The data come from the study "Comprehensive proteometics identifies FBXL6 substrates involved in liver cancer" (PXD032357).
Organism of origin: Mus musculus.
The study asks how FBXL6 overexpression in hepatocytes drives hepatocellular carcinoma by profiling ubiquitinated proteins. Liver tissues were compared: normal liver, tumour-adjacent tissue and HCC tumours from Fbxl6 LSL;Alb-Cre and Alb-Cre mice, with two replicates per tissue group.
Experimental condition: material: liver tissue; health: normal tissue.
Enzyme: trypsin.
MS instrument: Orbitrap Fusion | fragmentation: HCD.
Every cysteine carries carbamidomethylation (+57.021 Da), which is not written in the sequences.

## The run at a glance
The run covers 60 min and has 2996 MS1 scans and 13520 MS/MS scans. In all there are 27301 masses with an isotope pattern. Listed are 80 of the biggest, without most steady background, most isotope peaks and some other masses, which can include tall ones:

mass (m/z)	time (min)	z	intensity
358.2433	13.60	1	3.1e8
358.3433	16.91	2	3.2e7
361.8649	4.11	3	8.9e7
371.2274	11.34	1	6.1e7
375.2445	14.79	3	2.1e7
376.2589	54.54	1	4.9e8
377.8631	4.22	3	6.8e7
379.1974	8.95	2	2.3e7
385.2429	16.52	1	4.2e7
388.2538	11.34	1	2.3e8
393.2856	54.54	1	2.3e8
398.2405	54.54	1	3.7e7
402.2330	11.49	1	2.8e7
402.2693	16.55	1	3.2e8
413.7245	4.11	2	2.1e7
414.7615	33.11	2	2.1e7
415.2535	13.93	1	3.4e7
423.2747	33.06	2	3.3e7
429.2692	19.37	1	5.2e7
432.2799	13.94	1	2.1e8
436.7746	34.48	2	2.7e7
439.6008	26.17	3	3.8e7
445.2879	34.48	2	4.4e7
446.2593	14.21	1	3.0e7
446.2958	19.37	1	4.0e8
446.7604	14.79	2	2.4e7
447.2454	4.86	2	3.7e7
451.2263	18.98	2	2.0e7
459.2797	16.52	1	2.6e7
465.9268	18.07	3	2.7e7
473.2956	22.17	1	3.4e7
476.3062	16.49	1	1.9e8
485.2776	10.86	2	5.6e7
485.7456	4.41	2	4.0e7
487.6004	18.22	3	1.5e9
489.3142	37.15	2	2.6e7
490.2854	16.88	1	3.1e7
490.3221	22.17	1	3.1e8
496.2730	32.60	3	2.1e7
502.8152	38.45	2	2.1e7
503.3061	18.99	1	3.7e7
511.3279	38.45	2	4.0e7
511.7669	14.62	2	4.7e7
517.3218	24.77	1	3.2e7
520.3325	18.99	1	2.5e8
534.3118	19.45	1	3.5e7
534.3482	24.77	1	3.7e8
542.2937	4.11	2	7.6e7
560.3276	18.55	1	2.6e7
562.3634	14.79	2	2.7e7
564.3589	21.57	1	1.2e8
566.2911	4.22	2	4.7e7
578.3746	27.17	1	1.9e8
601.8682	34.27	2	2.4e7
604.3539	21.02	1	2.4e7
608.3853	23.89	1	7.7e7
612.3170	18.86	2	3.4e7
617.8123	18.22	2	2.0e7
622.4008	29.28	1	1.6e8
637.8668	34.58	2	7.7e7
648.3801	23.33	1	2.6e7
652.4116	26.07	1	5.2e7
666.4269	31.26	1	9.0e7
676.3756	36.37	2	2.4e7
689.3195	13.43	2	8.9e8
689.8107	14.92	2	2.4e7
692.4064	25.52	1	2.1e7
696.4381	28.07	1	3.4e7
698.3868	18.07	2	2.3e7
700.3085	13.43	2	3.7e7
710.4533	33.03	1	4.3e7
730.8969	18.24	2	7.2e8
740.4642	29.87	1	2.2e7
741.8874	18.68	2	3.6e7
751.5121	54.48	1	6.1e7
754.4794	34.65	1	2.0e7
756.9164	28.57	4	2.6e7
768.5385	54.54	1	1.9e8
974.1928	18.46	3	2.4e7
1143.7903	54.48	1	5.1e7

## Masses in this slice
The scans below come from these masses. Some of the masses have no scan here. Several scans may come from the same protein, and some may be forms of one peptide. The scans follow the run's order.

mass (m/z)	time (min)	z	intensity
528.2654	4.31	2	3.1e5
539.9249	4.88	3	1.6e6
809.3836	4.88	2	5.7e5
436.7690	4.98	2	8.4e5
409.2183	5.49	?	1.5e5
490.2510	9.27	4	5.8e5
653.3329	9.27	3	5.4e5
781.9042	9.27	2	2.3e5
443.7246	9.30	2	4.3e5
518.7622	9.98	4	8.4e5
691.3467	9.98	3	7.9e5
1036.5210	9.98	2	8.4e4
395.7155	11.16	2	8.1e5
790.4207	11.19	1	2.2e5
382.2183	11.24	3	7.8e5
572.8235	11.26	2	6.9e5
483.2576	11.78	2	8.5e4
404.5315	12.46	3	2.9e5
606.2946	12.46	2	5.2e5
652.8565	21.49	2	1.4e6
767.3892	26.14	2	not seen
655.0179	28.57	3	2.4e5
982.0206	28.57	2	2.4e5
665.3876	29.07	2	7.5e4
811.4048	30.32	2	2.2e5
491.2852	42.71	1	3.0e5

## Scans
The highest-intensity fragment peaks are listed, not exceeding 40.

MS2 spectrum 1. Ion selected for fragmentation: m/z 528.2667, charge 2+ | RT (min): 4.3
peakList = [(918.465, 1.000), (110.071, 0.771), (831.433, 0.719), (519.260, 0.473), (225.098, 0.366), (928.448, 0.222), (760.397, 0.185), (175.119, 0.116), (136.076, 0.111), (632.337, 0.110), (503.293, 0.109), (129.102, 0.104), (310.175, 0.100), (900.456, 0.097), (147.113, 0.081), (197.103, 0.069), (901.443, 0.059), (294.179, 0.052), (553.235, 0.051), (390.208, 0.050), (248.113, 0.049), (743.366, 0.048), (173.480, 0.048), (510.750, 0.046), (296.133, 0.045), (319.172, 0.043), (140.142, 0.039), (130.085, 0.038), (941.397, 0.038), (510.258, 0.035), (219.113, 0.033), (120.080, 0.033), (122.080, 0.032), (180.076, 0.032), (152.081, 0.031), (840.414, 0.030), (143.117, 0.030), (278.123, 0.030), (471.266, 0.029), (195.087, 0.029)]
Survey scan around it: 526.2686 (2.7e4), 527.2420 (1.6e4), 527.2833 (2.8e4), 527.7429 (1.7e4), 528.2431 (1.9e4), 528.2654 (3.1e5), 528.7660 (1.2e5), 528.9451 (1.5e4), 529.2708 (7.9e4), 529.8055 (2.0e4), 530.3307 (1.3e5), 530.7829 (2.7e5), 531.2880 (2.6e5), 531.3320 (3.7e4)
Fragment matches:
175.119 → y_1
319.172 → y_3
390.208 → y_4
503.293 → y_5
632.337 → y_6
760.397 → y_7
831.433 → y_8
918.465 → y_9
225.098 → b_2
296.133 → b_3
553.235 → b_5
743.366 → y_7-NH3
900.456 → y_9-H2O
901.443 → y_9-NH3
278.123 → b_3-H2O
197.103 → a_2
519.260 → p-H2O++
110.071 → Imm-H
What it could be:
  HSAQELAGSR	near certain, 99%
Protein: Hydroxymethylglutaryl-CoA synthase, mitochondrial (Hmgcs2, P54869)

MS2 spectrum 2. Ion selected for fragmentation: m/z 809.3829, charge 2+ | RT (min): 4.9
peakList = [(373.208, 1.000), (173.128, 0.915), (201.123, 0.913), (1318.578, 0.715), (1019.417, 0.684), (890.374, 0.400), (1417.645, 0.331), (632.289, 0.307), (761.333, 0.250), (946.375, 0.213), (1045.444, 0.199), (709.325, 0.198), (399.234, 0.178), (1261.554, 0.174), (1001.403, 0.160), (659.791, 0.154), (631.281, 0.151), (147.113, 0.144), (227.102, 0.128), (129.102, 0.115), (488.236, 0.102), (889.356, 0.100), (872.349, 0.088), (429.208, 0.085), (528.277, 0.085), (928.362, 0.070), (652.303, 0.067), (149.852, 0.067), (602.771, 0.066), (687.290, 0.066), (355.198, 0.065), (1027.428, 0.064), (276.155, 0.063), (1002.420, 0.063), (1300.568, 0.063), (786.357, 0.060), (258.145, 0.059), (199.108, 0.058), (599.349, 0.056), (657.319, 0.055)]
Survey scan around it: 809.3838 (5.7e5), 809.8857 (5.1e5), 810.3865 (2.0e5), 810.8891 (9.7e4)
Fragment matches:
147.113 → y_1
276.155 → y_2
373.208 → y_3
488.236 → y_4
632.289 → y_6
761.333 → y_7
890.374 → y_8
1019.417 → y_9
1261.554 → y_10
631.281 → y_10++
1318.578 → y_11
659.791 → y_11++
1417.645 → y_12
709.325 → y_12++
201.123 → b_2
599.349 → b_5
129.102 → y_1-H2O
258.145 → y_2-H2O
355.198 → y_3-H2O
1001.403 → y_9-H2O
1300.568 → y_11-H2O
173.128 → a_2
199.108 → PE-CO internal
227.102 → PE internal
399.234 → VGK(+114.04) internal
429.208 → GK(+114.04)E internal
528.277 → VGK(+114.04)E internal
What it could be:
  TVVGK(+114.04)EEEGSDPEK	near certain, 99%
Protein: Phospholipid-transporting ATPase ABCA3 (Abca3, Q8R420)

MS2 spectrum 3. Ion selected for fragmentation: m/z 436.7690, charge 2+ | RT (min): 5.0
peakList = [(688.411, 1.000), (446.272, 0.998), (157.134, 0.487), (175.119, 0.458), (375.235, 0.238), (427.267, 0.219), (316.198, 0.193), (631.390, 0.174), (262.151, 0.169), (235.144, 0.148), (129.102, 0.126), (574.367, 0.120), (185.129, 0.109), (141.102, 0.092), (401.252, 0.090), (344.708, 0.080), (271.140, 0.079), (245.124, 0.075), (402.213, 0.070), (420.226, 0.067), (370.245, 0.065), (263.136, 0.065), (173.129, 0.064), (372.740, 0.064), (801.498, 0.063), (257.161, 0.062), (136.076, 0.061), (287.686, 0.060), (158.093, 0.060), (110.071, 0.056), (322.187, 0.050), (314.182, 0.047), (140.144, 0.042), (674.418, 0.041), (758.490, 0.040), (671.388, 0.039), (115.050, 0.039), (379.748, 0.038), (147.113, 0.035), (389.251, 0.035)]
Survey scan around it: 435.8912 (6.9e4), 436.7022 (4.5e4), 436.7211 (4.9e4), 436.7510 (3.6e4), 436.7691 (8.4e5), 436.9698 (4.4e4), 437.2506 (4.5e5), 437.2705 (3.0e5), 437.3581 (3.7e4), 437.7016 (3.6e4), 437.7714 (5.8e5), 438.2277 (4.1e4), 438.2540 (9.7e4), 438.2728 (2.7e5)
Fragment matches:
175.119 → y_1
262.151 → y_2
375.235 → y_3
446.272 → y_4
688.411 → y_5
344.708 → y_5++
801.498 → y_6
401.252 → y_6++
185.129 → b_2
427.267 → b_3
158.093 → y_1-NH3
245.124 → y_2-NH3
671.388 → y_5-NH3
157.134 → a_2
314.182 → K(+114.04)A internal
What it could be:
  ALK(+114.04)AISR	near certain, 99%
Protein: Isoform 2 of 17-beta-hydroxysteroid dehydrogenase 13 (Hsd17b13, Q8VCR2-2)

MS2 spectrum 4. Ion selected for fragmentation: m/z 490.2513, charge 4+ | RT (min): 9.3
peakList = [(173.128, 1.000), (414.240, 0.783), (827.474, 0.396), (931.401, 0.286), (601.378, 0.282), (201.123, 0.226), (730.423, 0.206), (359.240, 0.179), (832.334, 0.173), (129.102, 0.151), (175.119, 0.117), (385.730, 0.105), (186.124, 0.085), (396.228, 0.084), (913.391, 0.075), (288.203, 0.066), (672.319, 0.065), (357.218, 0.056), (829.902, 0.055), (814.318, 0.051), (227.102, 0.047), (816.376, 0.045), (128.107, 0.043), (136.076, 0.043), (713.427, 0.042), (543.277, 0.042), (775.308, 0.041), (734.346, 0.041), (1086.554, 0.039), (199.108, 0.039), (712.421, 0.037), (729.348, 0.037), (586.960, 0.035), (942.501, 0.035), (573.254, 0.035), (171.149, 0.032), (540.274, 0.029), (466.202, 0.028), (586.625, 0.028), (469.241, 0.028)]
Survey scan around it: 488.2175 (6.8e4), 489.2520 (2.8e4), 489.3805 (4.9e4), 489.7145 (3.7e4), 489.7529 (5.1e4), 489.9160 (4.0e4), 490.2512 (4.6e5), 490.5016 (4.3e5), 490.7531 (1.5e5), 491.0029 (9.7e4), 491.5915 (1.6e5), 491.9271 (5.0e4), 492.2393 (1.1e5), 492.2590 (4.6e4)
Fragment matches:
175.119 → y_1
288.203 → y_2
359.240 → y_3
601.378 → y_4
730.423 → y_5
827.474 → y_6
414.240 → y_6++
942.501 → y_7
1086.554 → y_9
829.902 → y_14++
586.625 → y_15+++
201.123 → b_2
173.128 → a_2
186.124 → GK internal
199.108 → PE-CO internal
227.102 → PE internal
469.241 → PEK(+114.04) internal
540.274 → PEK(+114.04)A internal
586.960 → y_15+++ M+1
What it could be:
  TVVGKEEEGSDPEK(+114.04)ALR	near certain, 99%
Protein: Phospholipid-transporting ATPase ABCA3 (Abca3, Q8R420)

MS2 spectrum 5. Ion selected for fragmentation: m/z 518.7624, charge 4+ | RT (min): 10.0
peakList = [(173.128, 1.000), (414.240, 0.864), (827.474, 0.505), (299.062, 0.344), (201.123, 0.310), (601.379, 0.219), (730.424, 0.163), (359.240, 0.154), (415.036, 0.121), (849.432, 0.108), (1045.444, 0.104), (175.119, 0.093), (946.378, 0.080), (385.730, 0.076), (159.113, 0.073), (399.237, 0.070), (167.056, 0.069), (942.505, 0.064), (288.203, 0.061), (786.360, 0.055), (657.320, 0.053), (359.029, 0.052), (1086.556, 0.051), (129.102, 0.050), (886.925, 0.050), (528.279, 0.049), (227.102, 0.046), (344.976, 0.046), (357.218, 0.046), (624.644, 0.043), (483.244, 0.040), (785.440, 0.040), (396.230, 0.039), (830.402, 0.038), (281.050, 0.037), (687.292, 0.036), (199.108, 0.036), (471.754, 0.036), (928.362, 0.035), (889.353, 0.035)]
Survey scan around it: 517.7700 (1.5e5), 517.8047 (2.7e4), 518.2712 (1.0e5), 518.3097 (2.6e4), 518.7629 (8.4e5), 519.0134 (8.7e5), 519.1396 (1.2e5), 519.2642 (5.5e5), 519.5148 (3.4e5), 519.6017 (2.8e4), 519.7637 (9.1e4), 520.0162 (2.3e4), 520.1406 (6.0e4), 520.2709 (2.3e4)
Against scan 4, this peptide measures about 114.04 Da heavier. Recurring here: scan 4's y_2, y_3, y_4, y_5, y_6, y_6++, y_7 and y_9. Moved by the same mass, divided by the ion's charge: scan 4's y_14++ to 886.925, y_15+++ to 624.644.
Fragment matches:
175.119 → y_1
288.203 → y_2
359.240 → y_3
601.379 → y_4
730.424 → y_5
827.474 → y_6
414.240 → y_6++
942.505 → y_7
471.754 → y_7++
1086.556 → y_9
886.925 → y_14++
624.644 → y_15+++
201.123 → b_2
357.218 → b_4
173.128 → a_2
199.108 → PE-CO internal
227.102 → PE internal
399.237 → VGK(+114.04) internal
528.279 → VGK(+114.04)E internal
What it could be:
  TVVGK(+114.04)EEEGSDPEK(+114.04)ALR	very likely, 85%
Protein: Phospholipid-transporting ATPase ABCA3 (Abca3, Q8R420)

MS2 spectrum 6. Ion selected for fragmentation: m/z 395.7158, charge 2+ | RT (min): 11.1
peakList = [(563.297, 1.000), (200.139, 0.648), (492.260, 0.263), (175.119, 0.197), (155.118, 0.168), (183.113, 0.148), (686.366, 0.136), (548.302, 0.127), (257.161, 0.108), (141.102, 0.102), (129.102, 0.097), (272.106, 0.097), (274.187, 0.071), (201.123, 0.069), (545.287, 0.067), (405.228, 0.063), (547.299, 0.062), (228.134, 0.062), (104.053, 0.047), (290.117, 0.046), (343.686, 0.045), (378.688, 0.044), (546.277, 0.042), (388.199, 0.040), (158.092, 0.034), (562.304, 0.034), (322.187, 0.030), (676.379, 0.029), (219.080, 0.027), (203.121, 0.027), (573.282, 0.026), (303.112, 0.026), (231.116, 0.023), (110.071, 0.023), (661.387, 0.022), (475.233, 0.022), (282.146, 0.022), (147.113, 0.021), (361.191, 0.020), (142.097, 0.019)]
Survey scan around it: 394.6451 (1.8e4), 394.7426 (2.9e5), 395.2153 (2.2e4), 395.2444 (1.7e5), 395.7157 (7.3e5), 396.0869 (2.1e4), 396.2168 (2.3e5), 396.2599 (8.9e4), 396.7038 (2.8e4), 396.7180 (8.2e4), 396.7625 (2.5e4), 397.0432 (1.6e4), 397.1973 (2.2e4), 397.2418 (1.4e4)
Fragment matches:
175.119 → y_1
274.187 → y_2
405.228 → y_3
492.260 → y_4
563.297 → y_5
676.379 → y_6
228.134 → b_2
158.092 → y_1-NH3
257.161 → y_2-NH3
388.199 → y_3-NH3
475.233 → y_4-NH3
545.287 → y_5-H2O
282.146 → b_3-NH3
200.139 → a_2
203.121 → MV-CO internal
219.080 → SM internal
231.116 → MV internal
272.106 → ASM-H2O internal
290.117 → ASM internal
104.053 → Imm-M
What it could be:
  NIASMVR	near certain, 99%
Protein: Glycine N-methyltransferase (Gnmt, Q9QXF8)

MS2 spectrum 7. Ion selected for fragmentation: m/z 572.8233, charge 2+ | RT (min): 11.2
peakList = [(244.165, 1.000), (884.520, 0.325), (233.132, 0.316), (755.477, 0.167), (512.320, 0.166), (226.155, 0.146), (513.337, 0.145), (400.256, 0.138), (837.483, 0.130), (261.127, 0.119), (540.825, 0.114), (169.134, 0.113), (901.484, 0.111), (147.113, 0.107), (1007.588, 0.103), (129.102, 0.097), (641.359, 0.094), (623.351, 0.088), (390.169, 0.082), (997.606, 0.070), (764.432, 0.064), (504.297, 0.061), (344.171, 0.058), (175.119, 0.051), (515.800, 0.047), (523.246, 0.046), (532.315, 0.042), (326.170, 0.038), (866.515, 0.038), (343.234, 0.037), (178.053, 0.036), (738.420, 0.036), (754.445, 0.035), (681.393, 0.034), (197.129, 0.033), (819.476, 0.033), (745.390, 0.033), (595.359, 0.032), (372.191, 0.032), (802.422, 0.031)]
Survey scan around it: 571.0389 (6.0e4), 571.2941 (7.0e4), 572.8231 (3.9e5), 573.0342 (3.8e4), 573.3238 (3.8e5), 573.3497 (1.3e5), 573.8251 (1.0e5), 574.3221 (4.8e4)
Fragment matches:
147.113 → y_1
244.165 → y_2
343.234 → y_3
400.256 → y_4
513.337 → y_5
755.477 → y_6
884.520 → y_7
997.606 → y_8
261.127 → b_2
390.169 → b_3
745.390 → b_5
901.484 → b_7
129.102 → y_1-H2O
226.155 → y_2-H2O
866.515 → y_7-H2O
197.129 → b_2-CH4SO
326.170 → b_3-CH4SO
681.393 → b_5-CH4SO
738.420 → b_6-CH4SO
837.483 → b_7-CH4SO
233.132 → a_2
540.825 → p-CH4SO++
372.191 → EK(+114.04) internal
512.320 → K(+114.04)LGV internal
What it could be:
  M(+15.99)LEK(+114.04)LGVPK	near certain, 99%
Protein: Allograft inflammatory factor 1 (Aif1, O70200)

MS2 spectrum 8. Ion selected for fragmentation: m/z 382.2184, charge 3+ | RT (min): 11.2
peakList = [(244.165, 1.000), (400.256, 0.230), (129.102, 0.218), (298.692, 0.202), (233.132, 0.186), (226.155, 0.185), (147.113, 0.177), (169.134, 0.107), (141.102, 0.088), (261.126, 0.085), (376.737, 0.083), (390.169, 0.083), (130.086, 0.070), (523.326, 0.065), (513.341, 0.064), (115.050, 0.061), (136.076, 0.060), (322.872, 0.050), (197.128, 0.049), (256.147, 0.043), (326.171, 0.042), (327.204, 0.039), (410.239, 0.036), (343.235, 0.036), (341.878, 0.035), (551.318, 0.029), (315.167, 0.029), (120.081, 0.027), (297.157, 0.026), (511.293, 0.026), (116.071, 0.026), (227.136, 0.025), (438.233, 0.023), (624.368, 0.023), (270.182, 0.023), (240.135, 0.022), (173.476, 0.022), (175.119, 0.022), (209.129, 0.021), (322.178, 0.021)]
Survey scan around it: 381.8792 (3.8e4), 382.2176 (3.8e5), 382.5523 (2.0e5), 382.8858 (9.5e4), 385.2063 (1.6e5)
Same neutral mass as scan 7, at another charge and at about the same time. Shared peaks include scan 7's b_2, b_3, y_1, y_2, y_3, y_4 and y_5.
Fragment matches:
147.113 → y_1
244.165 → y_2
343.235 → y_3
400.256 → y_4
513.341 → y_5
261.126 → b_2
390.169 → b_3
129.102 → y_1-H2O
130.086 → y_1-NH3
226.155 → y_2-H2O
227.136 → y_2-NH3
197.128 → b_2-CH4SO
326.171 → b_3-CH4SO
233.132 → a_2
270.182 → LGV internal
What it could be:
  M(+15.99)LEK(+114.04)LGVPK	near certain, 99%
Protein: Allograft inflammatory factor 1 (Aif1, O70200)

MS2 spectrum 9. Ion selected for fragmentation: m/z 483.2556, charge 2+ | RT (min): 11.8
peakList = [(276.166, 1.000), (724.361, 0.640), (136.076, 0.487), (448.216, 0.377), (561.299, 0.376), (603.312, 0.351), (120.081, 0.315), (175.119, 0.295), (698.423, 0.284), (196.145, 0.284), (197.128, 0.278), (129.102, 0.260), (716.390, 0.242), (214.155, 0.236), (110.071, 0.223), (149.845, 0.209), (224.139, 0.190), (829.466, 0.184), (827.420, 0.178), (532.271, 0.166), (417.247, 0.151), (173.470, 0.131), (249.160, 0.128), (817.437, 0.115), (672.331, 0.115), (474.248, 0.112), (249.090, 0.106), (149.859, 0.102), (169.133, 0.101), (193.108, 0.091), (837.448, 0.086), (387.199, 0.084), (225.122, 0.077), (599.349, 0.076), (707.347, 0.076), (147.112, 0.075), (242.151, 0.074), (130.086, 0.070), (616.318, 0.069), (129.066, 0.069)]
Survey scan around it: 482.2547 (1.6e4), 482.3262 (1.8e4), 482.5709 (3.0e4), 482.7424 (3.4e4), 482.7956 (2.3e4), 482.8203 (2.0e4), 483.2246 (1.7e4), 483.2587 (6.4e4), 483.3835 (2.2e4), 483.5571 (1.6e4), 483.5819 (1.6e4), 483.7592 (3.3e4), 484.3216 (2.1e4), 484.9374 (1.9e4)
Fragment matches:
175.119 → y_1
276.166 → y_2
448.216 → y_4
561.299 → y_5
724.361 → y_6
837.448 → y_7
242.151 → b_2
224.139 → b_2-H2O
225.122 → b_2-NH3
387.199 → b_3-H2O
672.331 → b_6-H2O
214.155 → a_2
474.248 → p-H2O++
136.076 → Imm-Y
What it could be:
  QLYIGDTR	near certain, 99%
Protein: Glycine N-methyltransferase (Gnmt, Q9QXF8)

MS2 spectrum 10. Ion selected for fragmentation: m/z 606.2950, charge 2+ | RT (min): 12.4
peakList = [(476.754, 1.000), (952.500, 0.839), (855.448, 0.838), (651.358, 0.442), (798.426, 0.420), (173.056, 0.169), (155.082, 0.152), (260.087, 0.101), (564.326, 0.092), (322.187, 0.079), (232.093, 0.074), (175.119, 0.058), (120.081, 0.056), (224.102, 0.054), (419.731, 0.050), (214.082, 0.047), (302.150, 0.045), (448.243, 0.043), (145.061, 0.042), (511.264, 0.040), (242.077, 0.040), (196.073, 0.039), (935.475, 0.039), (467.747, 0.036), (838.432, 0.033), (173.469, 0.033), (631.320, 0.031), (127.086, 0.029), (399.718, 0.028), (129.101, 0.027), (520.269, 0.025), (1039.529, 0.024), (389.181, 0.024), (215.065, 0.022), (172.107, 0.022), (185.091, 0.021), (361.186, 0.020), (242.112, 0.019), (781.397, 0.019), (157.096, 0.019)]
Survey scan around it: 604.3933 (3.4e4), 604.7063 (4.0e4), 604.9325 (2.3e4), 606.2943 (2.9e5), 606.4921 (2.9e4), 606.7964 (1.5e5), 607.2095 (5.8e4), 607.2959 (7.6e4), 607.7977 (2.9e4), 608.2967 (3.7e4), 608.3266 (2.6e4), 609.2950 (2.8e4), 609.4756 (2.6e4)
Fragment matches:
175.119 → y_1
322.187 → y_2
564.326 → y_3
651.358 → y_4
798.426 → y_5
399.718 → y_5++
855.448 → y_6
952.500 → y_7
476.754 → y_7++
1039.529 → y_8
520.269 → y_8++
173.056 → b_2
260.087 → b_3
781.397 → y_5-NH3
935.475 → y_7-NH3
467.747 → y_7-H2O++
511.264 → y_8-H2O++
242.077 → b_3-H2O
145.061 → a_2
232.093 → a_3
127.086 → PG-CO internal
155.082 → PG internal
157.096 → SP-CO internal
185.091 → SP internal
224.102 → GSP-H2O internal
242.112 → GSP internal
302.150 → PGF internal
389.181 → SPGF internal
631.320 → PGFSK(+114.04) internal
120.081 → Imm-F
What it could be:
  DGSPGFSK(+114.04)FR	near certain, 99%
Protein: Glycine N-methyltransferase (Gnmt, Q9QXF8)

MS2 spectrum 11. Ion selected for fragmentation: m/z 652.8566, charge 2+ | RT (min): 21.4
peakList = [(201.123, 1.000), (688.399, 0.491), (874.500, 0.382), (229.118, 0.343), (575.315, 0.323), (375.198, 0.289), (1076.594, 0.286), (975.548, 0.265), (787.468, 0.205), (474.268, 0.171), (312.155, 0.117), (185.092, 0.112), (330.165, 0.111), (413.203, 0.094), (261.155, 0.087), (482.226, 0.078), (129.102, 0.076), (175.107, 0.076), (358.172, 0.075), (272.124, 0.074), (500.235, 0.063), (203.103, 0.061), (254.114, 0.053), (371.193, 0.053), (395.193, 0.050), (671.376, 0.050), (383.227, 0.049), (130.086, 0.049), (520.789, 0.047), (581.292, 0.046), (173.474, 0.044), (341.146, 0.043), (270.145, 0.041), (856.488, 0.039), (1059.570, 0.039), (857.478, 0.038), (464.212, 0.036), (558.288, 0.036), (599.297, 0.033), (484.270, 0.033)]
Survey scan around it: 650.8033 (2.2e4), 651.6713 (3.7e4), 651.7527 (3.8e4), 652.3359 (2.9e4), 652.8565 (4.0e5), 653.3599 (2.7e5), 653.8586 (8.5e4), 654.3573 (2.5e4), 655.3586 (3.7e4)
Fragment matches:
261.155 → y_2
375.198 → y_3
474.268 → y_4
575.315 → y_5
688.399 → y_6
787.468 → y_7
874.500 → y_8
975.548 → y_9
1076.594 → y_10
229.118 → b_2
330.165 → b_3
129.102 → y_1-H2O
130.086 → y_1-NH3
358.172 → y_3-NH3
558.288 → y_5-NH3
671.376 → y_6-NH3
856.488 → y_8-H2O
857.478 → y_8-NH3
1059.570 → y_10-NH3
312.155 → b_3-H2O
413.203 → b_4-H2O
500.235 → b_5-H2O
599.297 → b_6-H2O
201.123 → a_2
175.107 → TT-CO internal
185.092 → TT-H2O internal
203.103 → TT internal
What it could be:
  DITTSVLTVNNK	near certain, 99%
Protein: Glycine N-methyltransferase (Gnmt, Q9QXF8)

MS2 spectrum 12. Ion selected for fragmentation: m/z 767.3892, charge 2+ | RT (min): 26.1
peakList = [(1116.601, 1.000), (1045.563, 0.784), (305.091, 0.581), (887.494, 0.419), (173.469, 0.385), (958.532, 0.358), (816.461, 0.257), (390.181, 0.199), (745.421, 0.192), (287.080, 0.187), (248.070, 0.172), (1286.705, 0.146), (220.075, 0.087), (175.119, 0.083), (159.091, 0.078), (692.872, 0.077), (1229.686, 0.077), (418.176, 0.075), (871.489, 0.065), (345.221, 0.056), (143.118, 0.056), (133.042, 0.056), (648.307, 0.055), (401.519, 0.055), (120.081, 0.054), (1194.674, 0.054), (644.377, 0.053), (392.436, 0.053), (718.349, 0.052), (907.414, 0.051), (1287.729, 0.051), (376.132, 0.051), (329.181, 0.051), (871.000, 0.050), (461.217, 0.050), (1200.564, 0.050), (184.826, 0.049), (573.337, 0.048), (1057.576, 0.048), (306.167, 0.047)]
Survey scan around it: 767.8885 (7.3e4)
Fragment matches:
175.119 → y_1
345.221 → y_3
573.337 → y_5
644.377 → y_6
745.421 → y_7
816.461 → y_8
887.494 → y_9
958.532 → y_10
1045.563 → y_11
1116.601 → y_12
1229.686 → y_13
1286.705 → y_14
248.070 → b_2
305.091 → b_3
418.176 → b_4
287.080 → b_3-H2O
133.042 → a_1
220.075 → a_2
390.181 → a_4
329.181 → SGIA internal
What it could be:
  CSGIASAAATAVEVAR	near certain, 99%
Protein: Nicotinate-nucleotide pyrophosphorylase [carboxylating] (Qprt, Q91X91)

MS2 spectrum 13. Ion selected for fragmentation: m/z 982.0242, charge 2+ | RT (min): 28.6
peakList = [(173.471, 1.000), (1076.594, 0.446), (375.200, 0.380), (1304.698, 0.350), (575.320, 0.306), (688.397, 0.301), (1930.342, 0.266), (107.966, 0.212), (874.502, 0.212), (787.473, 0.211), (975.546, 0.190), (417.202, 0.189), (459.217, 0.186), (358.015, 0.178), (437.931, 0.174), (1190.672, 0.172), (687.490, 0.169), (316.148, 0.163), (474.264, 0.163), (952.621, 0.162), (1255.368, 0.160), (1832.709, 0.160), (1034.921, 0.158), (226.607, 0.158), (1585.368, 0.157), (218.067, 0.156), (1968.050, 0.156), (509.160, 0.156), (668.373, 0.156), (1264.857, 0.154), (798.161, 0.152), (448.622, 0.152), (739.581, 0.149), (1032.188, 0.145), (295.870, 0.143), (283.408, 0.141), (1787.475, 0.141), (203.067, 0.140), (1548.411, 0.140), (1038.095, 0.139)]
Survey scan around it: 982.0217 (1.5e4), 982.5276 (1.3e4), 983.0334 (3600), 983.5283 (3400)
Against scan 11, this peptide measures about 658.34 Da heavier. Shared peaks include that scan's y_3, y_4, y_5, y_6, y_7, y_8, y_9 and y_10.
Fragment matches:
375.200 → y_3
474.264 → y_4
575.320 → y_5
688.397 → y_6
787.473 → y_7
874.502 → y_8
975.546 → y_9
1076.594 → y_10
1304.698 → y_12
203.067 → b_2
316.148 → b_3
417.202 → b_4
459.217 → TK(+114.04)D internal
What it could be:
  SDLTK(+114.04)DITTSVLTVNNK	near certain, 99%
Protein: Glycine N-methyltransferase (Gnmt, Q9QXF8)

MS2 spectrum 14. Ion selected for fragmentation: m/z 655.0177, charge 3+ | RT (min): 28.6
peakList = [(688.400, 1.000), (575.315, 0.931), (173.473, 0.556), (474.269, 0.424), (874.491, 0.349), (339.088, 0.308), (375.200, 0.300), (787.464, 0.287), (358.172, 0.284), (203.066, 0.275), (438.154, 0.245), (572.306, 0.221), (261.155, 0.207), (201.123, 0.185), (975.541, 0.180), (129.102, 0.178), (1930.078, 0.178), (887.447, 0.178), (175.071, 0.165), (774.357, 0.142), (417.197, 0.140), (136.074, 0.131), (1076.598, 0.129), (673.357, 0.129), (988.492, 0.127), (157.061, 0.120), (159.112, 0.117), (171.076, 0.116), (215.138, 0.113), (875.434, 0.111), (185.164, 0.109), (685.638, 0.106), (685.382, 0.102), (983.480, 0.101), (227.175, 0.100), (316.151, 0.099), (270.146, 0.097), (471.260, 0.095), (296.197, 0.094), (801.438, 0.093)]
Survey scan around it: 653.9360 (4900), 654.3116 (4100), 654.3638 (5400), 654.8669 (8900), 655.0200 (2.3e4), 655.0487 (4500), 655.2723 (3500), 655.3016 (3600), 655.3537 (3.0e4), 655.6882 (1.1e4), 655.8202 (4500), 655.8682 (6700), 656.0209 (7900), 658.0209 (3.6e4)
The same neutral mass as scan 13, in a different charge state and at about the same time. Recurring here: that scan's y_3, y_4, y_5, y_6, y_7, y_8, y_9 and y_10.
Fragment matches:
261.155 → y_2
375.200 → y_3
474.269 → y_4
575.315 → y_5
688.400 → y_6
787.464 → y_7
874.491 → y_8
975.541 → y_9
1076.598 → y_10
203.066 → b_2
316.151 → b_3
417.197 → b_4
774.357 → b_6
887.447 → b_7
988.492 → b_8
129.102 → y_1-H2O
358.172 → y_3-NH3
175.071 → a_2
201.123 → TV internal
215.138 → LT internal
572.306 → DLTK(+114.04) internal
What it could be:
  SDLTK(+114.04)DITTSVLTVNNK	near certain, 99%
Protein: Glycine N-methyltransferase (Gnmt, Q9QXF8)

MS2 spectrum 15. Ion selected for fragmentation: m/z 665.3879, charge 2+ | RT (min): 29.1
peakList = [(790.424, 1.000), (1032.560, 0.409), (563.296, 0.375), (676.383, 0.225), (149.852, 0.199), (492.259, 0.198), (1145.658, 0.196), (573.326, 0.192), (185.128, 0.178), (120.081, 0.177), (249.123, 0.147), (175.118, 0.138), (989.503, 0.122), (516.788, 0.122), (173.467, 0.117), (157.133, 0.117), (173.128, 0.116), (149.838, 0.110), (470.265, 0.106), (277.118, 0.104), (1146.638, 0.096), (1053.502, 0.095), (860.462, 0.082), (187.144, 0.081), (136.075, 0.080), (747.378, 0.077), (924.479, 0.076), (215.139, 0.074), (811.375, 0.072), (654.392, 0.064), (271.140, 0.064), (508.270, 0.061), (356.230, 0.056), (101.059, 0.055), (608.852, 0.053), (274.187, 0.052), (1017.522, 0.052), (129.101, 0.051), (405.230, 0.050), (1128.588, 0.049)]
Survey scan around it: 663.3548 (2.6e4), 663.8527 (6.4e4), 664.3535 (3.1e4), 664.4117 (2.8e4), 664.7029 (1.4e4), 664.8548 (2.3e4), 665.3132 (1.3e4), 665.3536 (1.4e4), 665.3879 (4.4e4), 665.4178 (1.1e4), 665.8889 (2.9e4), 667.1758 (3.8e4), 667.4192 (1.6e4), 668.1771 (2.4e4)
Relative to scan 6, the neutral mass is about 539.34 Da heavier. Shared peaks include that scan's y_1, y_2, y_3, y_4, y_5 and y_6.
Fragment matches:
175.118 → y_1
274.187 → y_2
405.230 → y_3
492.259 → y_4
563.296 → y_5
676.383 → y_6
790.424 → y_7
1032.560 → y_8
516.788 → y_8++
573.326 → y_9++
185.128 → b_2
654.392 → b_5
508.270 → y_8-NH3++
157.133 → a_2
356.230 → LK(+114.04) internal
What it could be:
  LALK(+114.04)NIASMVR	near certain, 99%
Protein: Glycine N-methyltransferase (Gnmt, Q9QXF8)

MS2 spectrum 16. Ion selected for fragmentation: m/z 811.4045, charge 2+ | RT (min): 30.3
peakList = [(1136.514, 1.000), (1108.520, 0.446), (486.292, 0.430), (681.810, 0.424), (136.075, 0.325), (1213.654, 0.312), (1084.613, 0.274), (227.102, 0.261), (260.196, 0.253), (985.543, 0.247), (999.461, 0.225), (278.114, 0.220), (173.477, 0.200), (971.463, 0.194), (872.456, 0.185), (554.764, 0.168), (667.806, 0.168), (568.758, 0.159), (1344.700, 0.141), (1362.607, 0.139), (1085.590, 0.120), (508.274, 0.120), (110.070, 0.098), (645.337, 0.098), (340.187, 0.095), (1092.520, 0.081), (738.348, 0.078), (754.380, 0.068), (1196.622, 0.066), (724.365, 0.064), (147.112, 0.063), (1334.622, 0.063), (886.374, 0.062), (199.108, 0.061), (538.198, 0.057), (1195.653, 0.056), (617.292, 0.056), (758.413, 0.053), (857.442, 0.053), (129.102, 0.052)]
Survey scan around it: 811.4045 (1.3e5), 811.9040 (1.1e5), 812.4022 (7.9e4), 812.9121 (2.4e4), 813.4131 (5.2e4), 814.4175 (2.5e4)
Fragment matches: none made
What it could be: no peptide assigned

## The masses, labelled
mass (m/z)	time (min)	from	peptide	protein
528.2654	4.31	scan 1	HSAQELAGSR	Hmgcs2
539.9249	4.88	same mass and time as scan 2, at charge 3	TVVGK(+114.04)EEEGSDPEK	Abca3
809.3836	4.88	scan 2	TVVGK(+114.04)EEEGSDPEK	Abca3
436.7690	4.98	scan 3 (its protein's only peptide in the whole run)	ALK(+114.04)AISR	Hsd17b13 (rests on one peptide)
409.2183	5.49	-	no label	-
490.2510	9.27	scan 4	TVVGKEEEGSDPEK(+114.04)ALR	Abca3
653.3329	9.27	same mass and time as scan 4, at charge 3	TVVGKEEEGSDPEK(+114.04)ALR	Abca3
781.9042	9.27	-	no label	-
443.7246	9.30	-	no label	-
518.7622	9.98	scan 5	TVVGK(+114.04)EEEGSDPEK(+114.04)ALR	Abca3
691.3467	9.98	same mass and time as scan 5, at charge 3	TVVGK(+114.04)EEEGSDPEK(+114.04)ALR	Abca3
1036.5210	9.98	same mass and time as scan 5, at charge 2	TVVGK(+114.04)EEEGSDPEK(+114.04)ALR	Abca3
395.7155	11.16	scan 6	NIASMVR	Gnmt
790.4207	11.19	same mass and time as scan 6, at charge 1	NIASMVR	Gnmt
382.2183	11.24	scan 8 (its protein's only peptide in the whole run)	M(+15.99)LEK(+114.04)LGVPK	Aif1 (rests on one peptide)
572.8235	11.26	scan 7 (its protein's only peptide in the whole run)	M(+15.99)LEK(+114.04)LGVPK	Aif1 (rests on one peptide)
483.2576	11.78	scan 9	QLYIGDTR	Gnmt
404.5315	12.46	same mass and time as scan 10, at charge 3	DGSPGFSK(+114.04)FR	Gnmt
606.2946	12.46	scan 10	DGSPGFSK(+114.04)FR	Gnmt
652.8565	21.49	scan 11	DITTSVLTVNNK	Gnmt
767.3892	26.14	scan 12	CSGIASAAATAVEVAR	Qprt
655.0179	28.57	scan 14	SDLTK(+114.04)DITTSVLTVNNK	Gnmt
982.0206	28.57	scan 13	SDLTK(+114.04)DITTSVLTVNNK	Gnmt
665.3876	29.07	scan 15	LALK(+114.04)NIASMVR	Gnmt
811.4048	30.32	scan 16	no label	-
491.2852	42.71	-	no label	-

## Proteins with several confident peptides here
- Scans 2, 4 and 5: 2 peptides of Phospholipid-transporting ATPase ABCA3 (Abca3, Q8R420). These scans cover residues 499-515 of its 1704 residues.
- Scans 6, 9, 10, 11, 13, 14 and 15: 6 peptides of Glycine N-methyltransferase (Gnmt, Q9QXF8). These scans cover residues 32-39, 156-166, 197-213 and 231-240 of its 293 residues.